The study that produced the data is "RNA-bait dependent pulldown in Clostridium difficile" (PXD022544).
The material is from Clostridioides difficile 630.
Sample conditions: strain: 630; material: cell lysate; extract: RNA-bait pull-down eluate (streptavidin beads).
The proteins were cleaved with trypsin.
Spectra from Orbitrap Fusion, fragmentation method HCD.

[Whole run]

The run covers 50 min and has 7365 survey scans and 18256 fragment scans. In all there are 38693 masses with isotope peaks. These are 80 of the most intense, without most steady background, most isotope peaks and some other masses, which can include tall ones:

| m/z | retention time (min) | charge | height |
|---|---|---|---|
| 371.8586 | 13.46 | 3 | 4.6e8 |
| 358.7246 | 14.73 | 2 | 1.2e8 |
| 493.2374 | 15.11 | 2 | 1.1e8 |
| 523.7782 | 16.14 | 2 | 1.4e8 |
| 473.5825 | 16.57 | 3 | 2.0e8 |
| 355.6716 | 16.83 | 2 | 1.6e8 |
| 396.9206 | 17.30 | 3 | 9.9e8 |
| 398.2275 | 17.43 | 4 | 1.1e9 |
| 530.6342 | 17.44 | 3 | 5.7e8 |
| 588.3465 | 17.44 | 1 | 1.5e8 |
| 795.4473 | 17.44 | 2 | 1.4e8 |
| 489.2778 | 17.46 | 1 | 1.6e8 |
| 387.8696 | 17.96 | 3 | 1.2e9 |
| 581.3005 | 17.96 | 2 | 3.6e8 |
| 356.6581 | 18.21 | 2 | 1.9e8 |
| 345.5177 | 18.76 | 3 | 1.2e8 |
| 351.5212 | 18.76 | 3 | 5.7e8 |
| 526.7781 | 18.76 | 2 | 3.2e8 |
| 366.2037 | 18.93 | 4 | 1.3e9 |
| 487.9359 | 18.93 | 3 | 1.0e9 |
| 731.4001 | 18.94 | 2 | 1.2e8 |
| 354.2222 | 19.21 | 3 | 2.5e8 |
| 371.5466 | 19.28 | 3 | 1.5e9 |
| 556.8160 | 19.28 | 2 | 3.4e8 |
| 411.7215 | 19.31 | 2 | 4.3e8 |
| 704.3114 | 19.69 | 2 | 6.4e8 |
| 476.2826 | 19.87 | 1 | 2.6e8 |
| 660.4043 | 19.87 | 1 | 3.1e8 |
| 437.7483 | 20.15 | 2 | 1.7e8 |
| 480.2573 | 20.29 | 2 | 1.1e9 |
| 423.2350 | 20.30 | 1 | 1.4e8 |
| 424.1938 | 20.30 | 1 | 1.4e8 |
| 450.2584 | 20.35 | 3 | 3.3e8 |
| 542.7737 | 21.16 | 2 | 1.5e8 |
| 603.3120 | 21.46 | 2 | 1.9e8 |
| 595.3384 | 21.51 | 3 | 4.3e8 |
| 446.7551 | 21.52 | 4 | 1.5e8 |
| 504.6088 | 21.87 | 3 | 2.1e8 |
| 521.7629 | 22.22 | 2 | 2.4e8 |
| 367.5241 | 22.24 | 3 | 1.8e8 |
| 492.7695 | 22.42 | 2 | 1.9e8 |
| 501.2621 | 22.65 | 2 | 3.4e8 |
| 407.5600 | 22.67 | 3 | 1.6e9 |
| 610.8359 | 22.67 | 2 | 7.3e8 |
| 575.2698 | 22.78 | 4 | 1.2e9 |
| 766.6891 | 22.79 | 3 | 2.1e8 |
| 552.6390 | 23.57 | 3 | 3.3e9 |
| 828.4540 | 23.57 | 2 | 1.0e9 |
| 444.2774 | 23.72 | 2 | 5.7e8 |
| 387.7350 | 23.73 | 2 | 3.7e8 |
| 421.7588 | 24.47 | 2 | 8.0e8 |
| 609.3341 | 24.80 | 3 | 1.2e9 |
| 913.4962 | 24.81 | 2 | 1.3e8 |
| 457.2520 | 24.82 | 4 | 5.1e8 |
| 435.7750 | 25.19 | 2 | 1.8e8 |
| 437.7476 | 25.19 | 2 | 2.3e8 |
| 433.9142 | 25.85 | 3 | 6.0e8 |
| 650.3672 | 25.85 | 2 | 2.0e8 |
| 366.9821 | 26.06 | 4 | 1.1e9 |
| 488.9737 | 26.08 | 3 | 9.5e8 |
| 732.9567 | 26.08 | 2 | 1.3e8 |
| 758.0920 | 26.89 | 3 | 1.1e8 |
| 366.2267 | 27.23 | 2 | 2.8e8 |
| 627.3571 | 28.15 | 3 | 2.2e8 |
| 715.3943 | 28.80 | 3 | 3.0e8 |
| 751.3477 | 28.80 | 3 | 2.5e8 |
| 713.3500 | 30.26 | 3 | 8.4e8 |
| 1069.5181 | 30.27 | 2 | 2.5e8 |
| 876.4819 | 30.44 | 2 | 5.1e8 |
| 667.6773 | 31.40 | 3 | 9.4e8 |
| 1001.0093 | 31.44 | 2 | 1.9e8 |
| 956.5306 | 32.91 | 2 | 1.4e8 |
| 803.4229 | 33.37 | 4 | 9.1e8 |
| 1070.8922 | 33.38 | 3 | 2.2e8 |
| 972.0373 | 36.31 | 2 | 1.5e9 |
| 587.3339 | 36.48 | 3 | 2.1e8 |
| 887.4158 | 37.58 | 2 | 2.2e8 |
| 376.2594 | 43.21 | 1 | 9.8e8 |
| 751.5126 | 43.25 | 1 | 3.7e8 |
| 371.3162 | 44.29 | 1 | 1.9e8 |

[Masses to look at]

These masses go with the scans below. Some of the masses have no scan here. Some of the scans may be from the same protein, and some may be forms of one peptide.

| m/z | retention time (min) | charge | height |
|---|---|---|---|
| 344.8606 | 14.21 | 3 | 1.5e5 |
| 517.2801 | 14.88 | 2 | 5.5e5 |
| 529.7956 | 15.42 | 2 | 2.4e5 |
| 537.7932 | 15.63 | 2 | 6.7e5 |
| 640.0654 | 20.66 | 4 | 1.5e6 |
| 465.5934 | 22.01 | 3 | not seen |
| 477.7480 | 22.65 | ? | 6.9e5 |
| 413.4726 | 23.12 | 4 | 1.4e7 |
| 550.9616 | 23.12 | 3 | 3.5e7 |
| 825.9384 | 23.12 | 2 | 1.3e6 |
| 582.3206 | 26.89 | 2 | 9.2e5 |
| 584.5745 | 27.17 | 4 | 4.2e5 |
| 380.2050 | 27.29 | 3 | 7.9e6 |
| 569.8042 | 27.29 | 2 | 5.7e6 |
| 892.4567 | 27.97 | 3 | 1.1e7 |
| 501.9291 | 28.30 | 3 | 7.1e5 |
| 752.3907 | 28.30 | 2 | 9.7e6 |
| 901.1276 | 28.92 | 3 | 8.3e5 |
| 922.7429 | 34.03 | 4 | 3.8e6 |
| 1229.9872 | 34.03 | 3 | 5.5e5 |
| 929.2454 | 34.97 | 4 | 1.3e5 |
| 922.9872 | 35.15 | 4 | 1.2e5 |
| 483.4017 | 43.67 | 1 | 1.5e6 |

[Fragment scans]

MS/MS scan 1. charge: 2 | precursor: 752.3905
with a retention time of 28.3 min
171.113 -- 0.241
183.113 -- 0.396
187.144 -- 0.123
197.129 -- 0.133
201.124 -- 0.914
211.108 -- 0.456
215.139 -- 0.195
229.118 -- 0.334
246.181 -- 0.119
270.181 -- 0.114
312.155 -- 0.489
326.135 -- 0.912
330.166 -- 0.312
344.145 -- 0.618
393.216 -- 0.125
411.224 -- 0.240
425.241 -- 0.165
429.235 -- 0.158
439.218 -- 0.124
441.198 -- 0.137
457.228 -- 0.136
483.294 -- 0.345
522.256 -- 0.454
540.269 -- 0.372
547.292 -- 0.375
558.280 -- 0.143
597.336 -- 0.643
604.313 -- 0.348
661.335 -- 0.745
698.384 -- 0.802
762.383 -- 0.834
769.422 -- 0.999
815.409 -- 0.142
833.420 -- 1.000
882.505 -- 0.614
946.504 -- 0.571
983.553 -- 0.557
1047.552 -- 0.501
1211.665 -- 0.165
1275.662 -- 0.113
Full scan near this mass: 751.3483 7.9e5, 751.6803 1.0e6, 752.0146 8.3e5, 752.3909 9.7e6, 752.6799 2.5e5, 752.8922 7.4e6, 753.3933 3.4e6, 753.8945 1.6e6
Best match: EVDLTLATGGPGM[Oxidation]VK
Est. probability: 99%
Annotated peaks:
187.144,int. LT-CO
197.129,int. LT-H2O
201.124,a2
211.108,b2-H2O
215.139,int. LT
229.118,b2
246.181,y2
312.155,int. DLT-H2O
326.135,b3-H2O
330.166,int. DLT
344.145,b3
393.216,y3
429.235,a4
439.218,b4-H2O
457.228,b4
483.294,y5-CH4SO
540.269,b5-H2O
547.292,y5
558.280,b5
597.336,y7-CH4SO
604.313,y6
661.335,y7
698.384,y8-CH4SO
762.383,y8
769.422,y9-CH4SO
815.409,y9-H2O
833.420,y9
882.505,y10-CH4SO
946.504,y10
983.553,y11-CH4SO
1047.552,y11
1211.665,y13-CH4SO
1275.662,y13

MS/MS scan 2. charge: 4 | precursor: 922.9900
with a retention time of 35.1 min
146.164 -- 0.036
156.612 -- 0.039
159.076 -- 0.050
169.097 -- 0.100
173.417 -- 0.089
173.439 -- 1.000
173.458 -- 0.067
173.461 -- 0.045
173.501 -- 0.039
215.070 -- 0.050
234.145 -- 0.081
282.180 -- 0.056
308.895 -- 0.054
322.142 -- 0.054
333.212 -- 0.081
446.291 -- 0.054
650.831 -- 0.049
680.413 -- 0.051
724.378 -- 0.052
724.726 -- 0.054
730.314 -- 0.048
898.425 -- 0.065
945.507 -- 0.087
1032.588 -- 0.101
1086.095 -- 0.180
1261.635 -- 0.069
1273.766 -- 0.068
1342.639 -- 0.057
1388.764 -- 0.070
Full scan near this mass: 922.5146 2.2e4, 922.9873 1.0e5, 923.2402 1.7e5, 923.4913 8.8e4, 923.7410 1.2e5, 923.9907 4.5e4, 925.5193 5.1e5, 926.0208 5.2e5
Best match: SAYSSGKPAIGVGAGNTPAIIDDSADIKTAVN[Deamidated]SILVSK
Est. probability: 50%
Annotated peaks:
159.076,b2
234.145,y2
282.180,int. PAI
322.142,b3
333.212,y3
446.291,y4
945.507,y18++
1032.588,y10
1086.095,y21++
1273.766,y12

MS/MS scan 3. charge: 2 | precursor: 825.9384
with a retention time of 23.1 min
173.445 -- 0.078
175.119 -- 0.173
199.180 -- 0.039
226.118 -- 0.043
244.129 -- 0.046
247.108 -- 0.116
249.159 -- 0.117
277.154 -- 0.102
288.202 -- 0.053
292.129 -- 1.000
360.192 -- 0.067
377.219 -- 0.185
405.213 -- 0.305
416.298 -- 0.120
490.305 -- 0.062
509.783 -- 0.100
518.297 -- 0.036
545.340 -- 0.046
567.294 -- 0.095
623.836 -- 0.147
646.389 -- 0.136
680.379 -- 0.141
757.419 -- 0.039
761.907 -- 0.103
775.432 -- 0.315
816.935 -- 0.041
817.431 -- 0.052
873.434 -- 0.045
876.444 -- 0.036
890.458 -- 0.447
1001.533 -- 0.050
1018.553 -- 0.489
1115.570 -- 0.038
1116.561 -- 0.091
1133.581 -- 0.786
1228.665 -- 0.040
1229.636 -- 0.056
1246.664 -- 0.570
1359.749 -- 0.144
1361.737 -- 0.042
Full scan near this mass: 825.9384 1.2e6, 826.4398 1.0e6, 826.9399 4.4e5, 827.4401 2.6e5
Best match: GAYLLDKDETEKIR
Est. probability: 99%
Annotated peaks:
175.119,y1
244.129,int. DK
249.159,int. YL-CO
277.154,int. YL
288.202,y2
292.129,b3
377.219,a4
405.213,b4
416.298,y3
490.305,a5
509.783,y8++
518.297,b5
545.340,y4
567.294,y9++
623.836,y10++
646.389,y5
680.379,y11++
757.419,y6-H2O
761.907,y12++
775.432,y6
816.935,parent-H2O++
817.431,parent-NH3++
873.434,y7-NH3
876.444,b8
890.458,y7
1001.533,y8-NH3
1018.553,y8
1115.570,y9-H2O
1116.561,y9-NH3
1133.581,y9
1228.665,y10-H2O
1229.636,y10-NH3
1246.664,y10
1359.749,y11

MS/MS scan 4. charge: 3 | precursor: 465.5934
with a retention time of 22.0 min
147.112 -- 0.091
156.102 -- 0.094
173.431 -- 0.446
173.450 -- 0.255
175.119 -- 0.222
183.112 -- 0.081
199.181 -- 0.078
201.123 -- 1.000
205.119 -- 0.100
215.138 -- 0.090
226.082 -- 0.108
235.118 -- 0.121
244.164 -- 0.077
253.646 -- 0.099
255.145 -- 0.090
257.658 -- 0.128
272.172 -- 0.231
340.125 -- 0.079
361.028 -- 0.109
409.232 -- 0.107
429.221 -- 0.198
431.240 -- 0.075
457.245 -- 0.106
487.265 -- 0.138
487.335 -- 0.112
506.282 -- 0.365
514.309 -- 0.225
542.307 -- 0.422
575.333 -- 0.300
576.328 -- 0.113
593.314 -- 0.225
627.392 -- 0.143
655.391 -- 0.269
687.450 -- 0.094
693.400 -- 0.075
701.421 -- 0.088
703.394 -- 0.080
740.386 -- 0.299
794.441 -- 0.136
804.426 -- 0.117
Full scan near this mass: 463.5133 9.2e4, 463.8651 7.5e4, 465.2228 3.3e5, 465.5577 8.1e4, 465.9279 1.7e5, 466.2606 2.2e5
Best match: TRNGIIFSPHPR
Est. probability: 99%
Annotated peaks:
175.119,y1
205.119,y3++
253.646,y4++
255.145,y2-NH3
272.172,y2
409.232,y3
429.221,b4
506.282,y4
514.309,a5
542.307,b5
593.314,y5
627.392,a6
655.391,b6
740.386,y6

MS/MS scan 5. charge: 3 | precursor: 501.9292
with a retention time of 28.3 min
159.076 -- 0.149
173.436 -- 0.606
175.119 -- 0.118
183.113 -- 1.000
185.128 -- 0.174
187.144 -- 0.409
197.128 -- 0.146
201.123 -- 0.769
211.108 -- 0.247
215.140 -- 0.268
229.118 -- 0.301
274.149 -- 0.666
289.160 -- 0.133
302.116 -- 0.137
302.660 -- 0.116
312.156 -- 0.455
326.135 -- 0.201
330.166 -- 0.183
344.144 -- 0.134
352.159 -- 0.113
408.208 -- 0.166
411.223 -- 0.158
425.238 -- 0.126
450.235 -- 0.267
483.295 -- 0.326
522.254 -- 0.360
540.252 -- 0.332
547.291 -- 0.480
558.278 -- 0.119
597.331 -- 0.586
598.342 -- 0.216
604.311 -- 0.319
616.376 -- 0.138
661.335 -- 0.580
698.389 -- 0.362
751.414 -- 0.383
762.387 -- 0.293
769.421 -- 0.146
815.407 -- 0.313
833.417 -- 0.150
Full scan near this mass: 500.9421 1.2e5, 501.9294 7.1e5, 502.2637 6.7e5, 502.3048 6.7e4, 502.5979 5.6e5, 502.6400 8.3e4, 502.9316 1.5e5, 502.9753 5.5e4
Same neutral mass as scan 1, at another charge and at about the same time. The peaks in common include scan 1's b2, b3, b5, y5, y6, y7, y8 and y9.
Best match: EVDLTLATGGPGM[Oxidation]VK
Est. probability: 99%
Annotated peaks:
159.076,int. TG
185.128,int. LA
187.144,int. LT-CO
197.128,int. LT-H2O
201.123,a2
211.108,b2-H2O
215.140,int. LT
229.118,b2
274.149,y5++
302.116,int. PGM[Oxidation]
302.660,y6++
312.156,int. DLT-H2O
326.135,b3-H2O
330.166,int. DLT
344.144,b3
408.208,y9-H2O++
450.235,y4
483.295,y5-CH4SO
547.291,y5
558.278,b5
597.331,y7-CH4SO
604.311,y6
661.335,y7
762.387,y8
769.421,y9-CH4SO
815.407,y9-H2O
833.417,y9

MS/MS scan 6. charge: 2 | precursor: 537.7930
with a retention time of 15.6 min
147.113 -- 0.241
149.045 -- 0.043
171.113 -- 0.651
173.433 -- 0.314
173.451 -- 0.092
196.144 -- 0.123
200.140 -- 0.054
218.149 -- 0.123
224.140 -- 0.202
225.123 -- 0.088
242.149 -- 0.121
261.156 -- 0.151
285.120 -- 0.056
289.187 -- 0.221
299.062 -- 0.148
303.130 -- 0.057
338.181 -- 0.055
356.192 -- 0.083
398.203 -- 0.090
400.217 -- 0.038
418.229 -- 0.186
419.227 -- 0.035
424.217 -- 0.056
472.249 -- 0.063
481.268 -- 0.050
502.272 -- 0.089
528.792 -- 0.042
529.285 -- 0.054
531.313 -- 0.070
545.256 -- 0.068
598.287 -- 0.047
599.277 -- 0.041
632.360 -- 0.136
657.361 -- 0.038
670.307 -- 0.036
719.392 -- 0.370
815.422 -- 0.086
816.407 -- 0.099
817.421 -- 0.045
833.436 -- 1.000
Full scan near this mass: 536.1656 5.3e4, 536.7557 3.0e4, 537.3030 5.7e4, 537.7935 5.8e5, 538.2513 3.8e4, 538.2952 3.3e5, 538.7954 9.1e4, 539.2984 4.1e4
Best match: [Acetyl]-AKNSTIEAAK
Est. probability: 85%
Annotated peaks:
147.113,y1
200.140,y2-H2O
218.149,y2
224.140,b2-H2O
225.123,b2-NH3
242.149,b2
285.120,int. NST-H2O
289.187,y3
303.130,int. NST
338.181,b3-H2O
356.192,b3
400.217,y4-H2O
418.229,y4
481.268,y9++
528.792,parent-H2O++
531.313,y5
632.360,y6
657.361,b6
719.392,y7
815.422,y8-H2O
816.407,y8-NH3
833.436,y8

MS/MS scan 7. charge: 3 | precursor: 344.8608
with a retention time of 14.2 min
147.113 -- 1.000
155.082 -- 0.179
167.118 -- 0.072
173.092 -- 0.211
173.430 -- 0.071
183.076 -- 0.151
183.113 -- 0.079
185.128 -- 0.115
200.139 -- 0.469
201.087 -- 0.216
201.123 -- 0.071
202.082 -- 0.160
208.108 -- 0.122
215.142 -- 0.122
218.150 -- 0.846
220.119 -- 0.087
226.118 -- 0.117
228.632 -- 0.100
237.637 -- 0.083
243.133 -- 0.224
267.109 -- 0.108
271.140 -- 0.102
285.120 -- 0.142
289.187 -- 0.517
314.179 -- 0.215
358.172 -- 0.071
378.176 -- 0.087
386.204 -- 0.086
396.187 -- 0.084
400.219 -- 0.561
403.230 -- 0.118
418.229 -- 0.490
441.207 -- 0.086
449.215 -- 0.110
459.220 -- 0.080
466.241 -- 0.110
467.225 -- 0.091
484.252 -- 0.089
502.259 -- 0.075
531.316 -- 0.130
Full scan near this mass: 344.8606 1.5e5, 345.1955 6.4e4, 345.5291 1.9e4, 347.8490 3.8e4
Against scan 6, the neutral mass is about 42.01 Da lighter. The peaks in common include scan 6's y1, y2, y3, y4 and y5. Moved by the same mass: scan 6's b2 to 200.139, b3 to 314.179.
Best match: AKNSTIEAAK
Est. probability: 99%
Annotated peaks:
147.113,y1
173.092,int. EA-CO
183.076,int. EA-H2O
183.113,b2-NH3
200.139,b2
201.087,int. EA
201.123,y2-NH3
202.082,int. NS
218.150,y2
243.133,int. IE
289.187,y3
314.179,b3
400.219,y4-H2O
418.229,y4
484.252,b5-H2O
502.259,b5
531.316,y5

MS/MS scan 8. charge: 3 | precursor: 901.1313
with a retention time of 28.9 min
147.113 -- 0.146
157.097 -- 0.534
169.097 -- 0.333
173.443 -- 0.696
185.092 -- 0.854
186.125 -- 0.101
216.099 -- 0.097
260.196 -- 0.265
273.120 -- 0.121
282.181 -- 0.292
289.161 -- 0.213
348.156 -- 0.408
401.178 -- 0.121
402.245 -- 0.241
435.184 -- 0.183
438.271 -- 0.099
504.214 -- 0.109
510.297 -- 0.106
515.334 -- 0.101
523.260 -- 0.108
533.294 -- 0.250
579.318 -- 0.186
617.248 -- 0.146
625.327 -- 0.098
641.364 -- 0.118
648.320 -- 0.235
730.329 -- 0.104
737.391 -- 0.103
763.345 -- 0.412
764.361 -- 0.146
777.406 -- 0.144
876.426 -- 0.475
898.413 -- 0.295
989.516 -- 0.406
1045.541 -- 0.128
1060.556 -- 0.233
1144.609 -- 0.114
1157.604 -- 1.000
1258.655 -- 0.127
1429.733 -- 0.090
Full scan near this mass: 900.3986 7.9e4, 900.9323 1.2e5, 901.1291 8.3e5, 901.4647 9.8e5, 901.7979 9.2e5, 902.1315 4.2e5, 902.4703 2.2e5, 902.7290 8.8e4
Best match: [Delta:H(2)C(2)]-SAYSSGKPAIGVGAGNTPAIIDDSADIK
Est. probability: 90%
Annotated peaks:
147.113,y1
157.097,a2
169.097,int. PA
185.092,b2
186.125,int. GK
216.099,int. NT
260.196,y2
273.120,int. GNT
282.181,int. PAI
348.156,b3
435.184,b4
438.271,int. PAIGV
504.214,b5-H2O
510.297,int. PAIID
533.294,y5
648.320,y6
763.345,y7
876.426,y8
989.516,y9
1045.541,b11
1060.556,y10
1144.609,b12
1157.604,y11
1258.655,y12
1429.733,y14

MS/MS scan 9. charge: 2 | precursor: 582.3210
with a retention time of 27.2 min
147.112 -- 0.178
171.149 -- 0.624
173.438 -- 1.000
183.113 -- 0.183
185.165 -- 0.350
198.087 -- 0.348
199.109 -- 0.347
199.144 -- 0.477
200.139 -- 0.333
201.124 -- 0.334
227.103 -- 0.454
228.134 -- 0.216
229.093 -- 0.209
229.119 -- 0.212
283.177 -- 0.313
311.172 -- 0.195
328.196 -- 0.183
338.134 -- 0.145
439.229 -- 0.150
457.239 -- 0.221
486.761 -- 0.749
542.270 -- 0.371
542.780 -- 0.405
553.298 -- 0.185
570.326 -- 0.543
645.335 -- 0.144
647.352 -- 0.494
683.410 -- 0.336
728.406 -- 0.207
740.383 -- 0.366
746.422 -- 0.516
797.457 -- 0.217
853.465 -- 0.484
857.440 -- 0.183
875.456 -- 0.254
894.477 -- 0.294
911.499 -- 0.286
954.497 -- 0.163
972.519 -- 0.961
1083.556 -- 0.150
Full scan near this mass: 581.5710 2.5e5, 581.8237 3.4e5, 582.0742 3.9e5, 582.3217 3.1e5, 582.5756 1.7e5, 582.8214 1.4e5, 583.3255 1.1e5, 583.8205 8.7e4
Best match: unknown

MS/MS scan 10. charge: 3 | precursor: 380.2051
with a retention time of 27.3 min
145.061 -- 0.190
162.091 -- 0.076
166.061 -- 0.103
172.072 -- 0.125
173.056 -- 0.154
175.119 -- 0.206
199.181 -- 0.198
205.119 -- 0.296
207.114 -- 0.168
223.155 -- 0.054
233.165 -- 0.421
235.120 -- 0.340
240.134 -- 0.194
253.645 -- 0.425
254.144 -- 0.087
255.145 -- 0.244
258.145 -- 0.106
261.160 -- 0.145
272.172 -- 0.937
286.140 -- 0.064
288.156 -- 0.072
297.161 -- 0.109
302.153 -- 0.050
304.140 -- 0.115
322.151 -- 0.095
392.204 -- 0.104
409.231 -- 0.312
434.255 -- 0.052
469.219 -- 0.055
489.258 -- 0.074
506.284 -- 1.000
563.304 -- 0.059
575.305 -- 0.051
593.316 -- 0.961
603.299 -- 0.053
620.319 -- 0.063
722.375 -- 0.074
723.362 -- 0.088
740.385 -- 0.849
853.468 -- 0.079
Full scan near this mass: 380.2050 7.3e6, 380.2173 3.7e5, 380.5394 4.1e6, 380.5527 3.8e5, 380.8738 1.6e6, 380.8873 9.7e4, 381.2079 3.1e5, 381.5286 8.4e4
Against scan 4, this peptide measures about 256.16 Da lighter. Shared peaks include scan 4's y1, y2, y3, y3++, y4, y4++, y5 and y6. Moved by the same mass: scan 4's b4 to 173.056 (b2 here), b5 to 286.140 (b3 here).
Best match: N[Deamidated]GIIFSPHPR
Est. probability: 95%
Annotated peaks:
145.061,a2
173.056,b2
175.119,y1
205.119,y3++
233.165,int. IF-CO
235.120,int. PH
253.645,y4++
255.145,y2-NH3
258.145,a3
261.160,int. IF
272.172,y2
286.140,b3
288.156,y5-H2O++
297.161,y5++
304.140,int. SPH-H2O
322.151,int. SPH
392.204,y3-NH3
409.231,y3
469.219,int. FSPH
489.258,y4-NH3
506.284,y4
575.305,y5-H2O
593.316,y5
722.375,y6-H2O
723.362,y6-NH3
740.385,y6
853.468,y7

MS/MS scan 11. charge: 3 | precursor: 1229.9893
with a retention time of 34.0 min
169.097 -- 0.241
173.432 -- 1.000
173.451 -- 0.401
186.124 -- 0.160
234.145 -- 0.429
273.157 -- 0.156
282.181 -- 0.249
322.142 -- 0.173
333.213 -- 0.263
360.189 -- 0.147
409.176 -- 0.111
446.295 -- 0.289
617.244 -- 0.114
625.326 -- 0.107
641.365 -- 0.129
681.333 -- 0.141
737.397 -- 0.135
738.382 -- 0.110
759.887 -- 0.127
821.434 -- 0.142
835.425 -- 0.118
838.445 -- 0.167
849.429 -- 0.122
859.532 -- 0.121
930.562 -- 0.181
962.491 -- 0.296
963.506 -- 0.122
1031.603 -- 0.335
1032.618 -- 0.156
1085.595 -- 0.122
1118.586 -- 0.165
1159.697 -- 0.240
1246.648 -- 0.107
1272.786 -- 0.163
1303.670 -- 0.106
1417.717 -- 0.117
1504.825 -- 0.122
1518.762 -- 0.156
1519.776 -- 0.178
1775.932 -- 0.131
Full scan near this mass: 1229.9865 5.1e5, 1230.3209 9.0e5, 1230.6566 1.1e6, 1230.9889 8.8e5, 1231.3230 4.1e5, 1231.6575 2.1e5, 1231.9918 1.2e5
Best match: SAYSSGKPAIGVGAGNTPAIIDDSADIKTAVNSILVSK
Est. probability: 90%
Annotated peaks:
169.097,int. PA
186.124,int. GK
234.145,y2
273.157,int. SGK
282.181,int. PAI
322.142,b3
333.213,y3
360.189,int. SSGK
409.176,b4
446.295,y4
681.333,b7
759.887,b17++
835.425,b19-NH3++
859.532,y8
930.562,y9
962.491,b10
1031.603,y10
1085.595,y21++
1118.586,b12
1159.697,y11
1246.648,b14
1272.786,y12
1303.670,b15
1417.717,b16
1518.762,b17
1519.776,b17 13C
1775.932,y17

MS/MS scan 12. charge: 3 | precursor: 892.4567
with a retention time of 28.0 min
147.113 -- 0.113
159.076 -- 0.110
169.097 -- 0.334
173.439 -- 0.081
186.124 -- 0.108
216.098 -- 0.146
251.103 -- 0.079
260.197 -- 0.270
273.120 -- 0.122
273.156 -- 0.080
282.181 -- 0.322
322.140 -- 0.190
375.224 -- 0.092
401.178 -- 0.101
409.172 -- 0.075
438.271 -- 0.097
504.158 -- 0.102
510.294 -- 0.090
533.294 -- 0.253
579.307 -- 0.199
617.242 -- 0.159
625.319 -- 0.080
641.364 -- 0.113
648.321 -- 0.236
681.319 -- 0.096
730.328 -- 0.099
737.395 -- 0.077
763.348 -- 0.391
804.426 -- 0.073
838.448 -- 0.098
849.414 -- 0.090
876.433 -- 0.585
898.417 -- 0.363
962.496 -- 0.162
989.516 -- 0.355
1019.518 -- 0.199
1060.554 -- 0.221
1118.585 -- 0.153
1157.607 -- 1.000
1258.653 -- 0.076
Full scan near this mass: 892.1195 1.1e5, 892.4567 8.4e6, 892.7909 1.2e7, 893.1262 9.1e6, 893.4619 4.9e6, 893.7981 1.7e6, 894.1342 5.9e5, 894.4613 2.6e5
Compared with scan 8, the neutral mass is about 26.02 Da lighter. Shared peaks include that scan's y5, y6, y7, y8, y9, y10, y11 and y12. Shifted by that mass: that scan's b3 to 322.140, b11 to 1019.518, b12 to 1118.585.
Best match: SAYSSGKPAIGVGAGNTPAIIDDSADIK
Est. probability: 99%
Annotated peaks:
147.113,y1
159.076,b2
169.097,int. PA
186.124,int. GK
216.098,int. NT
251.103,int. YS
260.197,y2
273.120,int. GNT
273.156,int. SGK
282.181,int. PAI
322.140,b3
375.224,y3
409.172,b4
438.271,int. PAIGV
510.294,int. PAIID
533.294,y5
579.307,y11++
625.319,int. PAIIDD
648.321,y6
681.319,b7
763.348,y7
849.414,b9
876.433,y8
962.496,b10
989.516,y9
1019.518,b11
1060.554,y10
1118.585,b12
1157.607,y11
1258.653,y12

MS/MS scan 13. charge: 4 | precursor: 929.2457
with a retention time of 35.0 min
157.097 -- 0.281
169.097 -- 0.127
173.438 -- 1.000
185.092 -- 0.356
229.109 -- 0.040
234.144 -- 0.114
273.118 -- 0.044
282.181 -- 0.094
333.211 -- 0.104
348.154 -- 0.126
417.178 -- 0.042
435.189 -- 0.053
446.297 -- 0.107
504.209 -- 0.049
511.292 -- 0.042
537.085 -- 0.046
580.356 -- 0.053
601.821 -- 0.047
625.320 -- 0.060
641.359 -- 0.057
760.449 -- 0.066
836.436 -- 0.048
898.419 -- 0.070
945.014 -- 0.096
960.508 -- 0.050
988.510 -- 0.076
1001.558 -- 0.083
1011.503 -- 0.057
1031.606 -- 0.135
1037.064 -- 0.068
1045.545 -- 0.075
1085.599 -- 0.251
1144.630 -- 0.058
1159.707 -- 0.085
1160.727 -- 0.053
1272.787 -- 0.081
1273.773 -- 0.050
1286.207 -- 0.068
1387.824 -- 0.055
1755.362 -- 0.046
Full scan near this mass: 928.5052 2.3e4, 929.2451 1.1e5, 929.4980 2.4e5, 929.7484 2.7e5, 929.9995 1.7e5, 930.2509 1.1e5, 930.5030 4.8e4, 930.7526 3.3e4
Best match: [Delta:H(2)C(2)]-SAYSSGKPAIGVGAGNTPAIIDDSADIKTAVNSILVSK
Est. probability: 40%
Annotated peaks:
157.097,a2
169.097,int. PA
185.092,b2
234.144,y2
273.118,int. GNT
282.181,int. PAI
333.211,y3
348.154,b3
417.178,b4-H2O
435.189,b4
446.297,y4
504.209,b5-H2O
580.356,y11++
625.320,int. PAIIDD
760.449,y7
945.014,y18++
960.508,a10
988.510,b10
1001.558,y19++
1031.606,y10
1037.064,y20++
1045.545,b11
1085.599,y21++
1159.707,y11
1272.787,y12
1387.824,y13

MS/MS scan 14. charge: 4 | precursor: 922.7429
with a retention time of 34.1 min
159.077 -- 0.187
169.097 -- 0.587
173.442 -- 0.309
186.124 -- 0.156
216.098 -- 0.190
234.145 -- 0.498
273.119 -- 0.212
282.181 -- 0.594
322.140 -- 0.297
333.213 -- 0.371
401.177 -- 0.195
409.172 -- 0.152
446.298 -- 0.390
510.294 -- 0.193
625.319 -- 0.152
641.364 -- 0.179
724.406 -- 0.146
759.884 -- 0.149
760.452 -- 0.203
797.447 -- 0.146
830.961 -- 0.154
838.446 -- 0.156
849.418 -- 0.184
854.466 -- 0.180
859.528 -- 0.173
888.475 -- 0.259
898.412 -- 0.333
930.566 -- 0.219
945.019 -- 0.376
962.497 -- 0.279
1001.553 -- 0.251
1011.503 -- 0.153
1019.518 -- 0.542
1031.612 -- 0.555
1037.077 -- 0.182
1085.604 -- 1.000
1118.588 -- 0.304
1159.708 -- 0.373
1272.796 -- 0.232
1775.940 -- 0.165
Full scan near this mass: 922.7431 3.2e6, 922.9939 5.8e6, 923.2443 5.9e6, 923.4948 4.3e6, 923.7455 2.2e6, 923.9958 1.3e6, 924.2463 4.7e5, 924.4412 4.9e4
Same neutral mass as scan 11, in a different charge state and at about the same time. Recurring here: scan 11's y4, y8, y9, y10, y11, y12, y17 and y21++.
Best match: SAYSSGKPAIGVGAGNTPAIIDDSADIKTAVNSILVSK
Est. probability: 99%
Annotated peaks:
159.077,b2
169.097,int. PA
186.124,int. GK
216.098,int. NT
234.145,y2
273.119,int. GNT
282.181,int. PAI
322.140,b3
333.213,y3
409.172,b4
446.298,y4
510.294,int. PAIID
625.319,int. PAIIDD
759.884,b17++
760.452,y7
830.961,y16++
849.418,b9
859.528,y8
888.475,y17++
930.566,y9
945.019,y18++
962.497,b10
1001.553,y19++
1019.518,b11
1031.612,y10
1037.077,y20++
1085.604,y21++
1118.588,b12
1159.708,y11
1272.796,y12
1775.940,y17

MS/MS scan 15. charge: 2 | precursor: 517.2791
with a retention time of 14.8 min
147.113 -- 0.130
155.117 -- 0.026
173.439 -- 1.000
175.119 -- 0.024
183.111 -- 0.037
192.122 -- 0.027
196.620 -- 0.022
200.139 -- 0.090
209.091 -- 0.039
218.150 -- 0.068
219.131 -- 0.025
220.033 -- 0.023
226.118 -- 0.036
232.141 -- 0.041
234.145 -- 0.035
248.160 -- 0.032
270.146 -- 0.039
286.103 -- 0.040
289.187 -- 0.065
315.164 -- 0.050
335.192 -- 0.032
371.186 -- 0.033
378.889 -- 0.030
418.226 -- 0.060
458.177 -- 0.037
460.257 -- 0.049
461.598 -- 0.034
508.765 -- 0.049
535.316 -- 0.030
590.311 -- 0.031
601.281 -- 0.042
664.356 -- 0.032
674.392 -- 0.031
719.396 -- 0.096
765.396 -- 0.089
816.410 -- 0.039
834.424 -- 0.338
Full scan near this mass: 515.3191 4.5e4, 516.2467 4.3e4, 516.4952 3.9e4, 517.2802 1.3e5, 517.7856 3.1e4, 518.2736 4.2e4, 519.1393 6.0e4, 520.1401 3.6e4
Relative to scan 7, this peptide measures about 0.98 Da heavier. Recurring here: that scan's b2, y1, y2, y3 and y4. Shifted by that mass: that scan's b3 to 315.164.
Best match: AKN[Deamidated]STIEAAK
Est. probability: 99%
Annotated peaks:
147.113,y1
183.111,b2-NH3
200.139,b2
218.150,y2
289.187,y3
315.164,b3
418.226,y4
508.765,parent-NH3++
719.396,y7
816.410,b8
834.424,y8

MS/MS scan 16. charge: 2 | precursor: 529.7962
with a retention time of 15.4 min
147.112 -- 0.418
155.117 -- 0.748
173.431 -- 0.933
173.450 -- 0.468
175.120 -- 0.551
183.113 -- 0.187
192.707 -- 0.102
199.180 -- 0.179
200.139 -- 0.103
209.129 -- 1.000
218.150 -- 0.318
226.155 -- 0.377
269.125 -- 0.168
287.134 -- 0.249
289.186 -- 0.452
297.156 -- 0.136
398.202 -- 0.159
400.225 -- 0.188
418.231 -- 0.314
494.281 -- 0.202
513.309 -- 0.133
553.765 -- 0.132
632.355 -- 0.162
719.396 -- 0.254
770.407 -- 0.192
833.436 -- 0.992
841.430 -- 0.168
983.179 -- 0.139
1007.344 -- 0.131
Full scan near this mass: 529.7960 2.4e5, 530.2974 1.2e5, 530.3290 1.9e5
Against scan 7, the neutral mass is about 26.02 Da heavier. Shared peaks include that scan's y1, y2, y3 and y4. Shifted by that mass: scan 7's b2 to 226.155.
Best match: [Delta:H(2)C(2)]-AKNSTIEAAK
Est. probability: 85%
Annotated peaks:
147.112,y1
200.139,y2-H2O
209.129,b2-NH3
218.150,y2
226.155,b2
289.186,y3
400.225,y4-H2O
418.231,y4
513.309,y5-H2O
632.355,y6
719.396,y7
770.407,b7
833.436,y8
841.430,b8

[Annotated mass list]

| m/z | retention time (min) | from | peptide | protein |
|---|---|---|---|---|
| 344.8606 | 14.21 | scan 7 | AKNSTIEAAK | Aldehyde-alcohol dehydrogenase (A0AB74Q8D4) |
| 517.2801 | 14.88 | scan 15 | AKN[Deamidated]STIEAAK | Aldehyde-alcohol dehydrogenase (A0AB74Q8D4) |
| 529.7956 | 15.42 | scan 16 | [Delta:H(2)C(2)]-AKNSTIEAAK | Aldehyde-alcohol dehydrogenase (A0AB74Q8D4) |
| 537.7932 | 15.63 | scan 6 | [Acetyl]-AKNSTIEAAK | Aldehyde-alcohol dehydrogenase (A0AB74Q8D4) |
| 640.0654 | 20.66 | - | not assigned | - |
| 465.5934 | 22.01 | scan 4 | TRNGIIFSPHPR | Aldehyde-alcohol dehydrogenase (A0AB74Q8D4) |
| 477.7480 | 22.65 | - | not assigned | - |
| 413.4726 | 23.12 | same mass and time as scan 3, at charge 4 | GAYLLDKDETEKIR | Aldehyde-alcohol dehydrogenase (A0AB74Q8D4) |
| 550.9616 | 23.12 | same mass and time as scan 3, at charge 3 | GAYLLDKDETEKIR | Aldehyde-alcohol dehydrogenase (A0AB74Q8D4) |
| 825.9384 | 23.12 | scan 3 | GAYLLDKDETEKIR | Aldehyde-alcohol dehydrogenase (A0AB74Q8D4) |
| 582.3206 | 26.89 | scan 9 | not assigned | - |
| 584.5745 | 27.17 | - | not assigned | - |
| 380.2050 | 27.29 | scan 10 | N[Deamidated]GIIFSPHPR | Aldehyde-alcohol dehydrogenase (A0AB74Q8D4) |
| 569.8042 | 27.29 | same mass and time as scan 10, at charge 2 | N[Deamidated]GIIFSPHPR | Aldehyde-alcohol dehydrogenase (A0AB74Q8D4) |
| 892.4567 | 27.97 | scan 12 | SAYSSGKPAIGVGAGNTPAIIDDSADIK | Aldehyde-alcohol dehydrogenase (A0AB74Q8D4) |
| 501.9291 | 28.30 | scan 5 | EVDLTLATGGPGM[Oxidation]VK | Aldehyde-alcohol dehydrogenase (A0AB74Q8D4) |
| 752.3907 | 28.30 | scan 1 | EVDLTLATGGPGM[Oxidation]VK | Aldehyde-alcohol dehydrogenase (A0AB74Q8D4) |
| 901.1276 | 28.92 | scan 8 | [Delta:H(2)C(2)]-SAYSSGKPAIGVGAGNTPAIIDDSADIK | Aldehyde-alcohol dehydrogenase (A0AB74Q8D4) |
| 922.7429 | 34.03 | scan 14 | SAYSSGKPAIGVGAGNTPAIIDDSADIKTAVNSILVSK | Aldehyde-alcohol dehydrogenase (A0AB74Q8D4) |
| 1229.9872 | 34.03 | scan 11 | SAYSSGKPAIGVGAGNTPAIIDDSADIKTAVNSILVSK | Aldehyde-alcohol dehydrogenase (A0AB74Q8D4) |
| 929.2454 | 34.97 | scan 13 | [Delta:H(2)C(2)]-SAYSSGKPAIGVGAGNTPAIIDDSADIKTAVNSILVSK (only a guess) | Aldehyde-alcohol dehydrogenase (A0AB74Q8D4), if the peptide is right |
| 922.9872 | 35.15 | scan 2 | SAYSSGKPAIGVGAGNTPAIIDDSADIKTAVN[Deamidated]SILVSK (uncertain) | Aldehyde-alcohol dehydrogenase (A0AB74Q8D4), if the peptide is right |
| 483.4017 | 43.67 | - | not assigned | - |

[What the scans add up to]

- Scans 1, 3, 4, 5, 6, 7, 8, 10, 11, 12, 14, 15 and 16: 7 peptides of Aldehyde-alcohol dehydrogenase (adhE_1, A0AB74Q8D4). These scans cover residues 152-173, 206-258 and 290-303 of its 884 residues. Scans 2 and 13 may belong here too.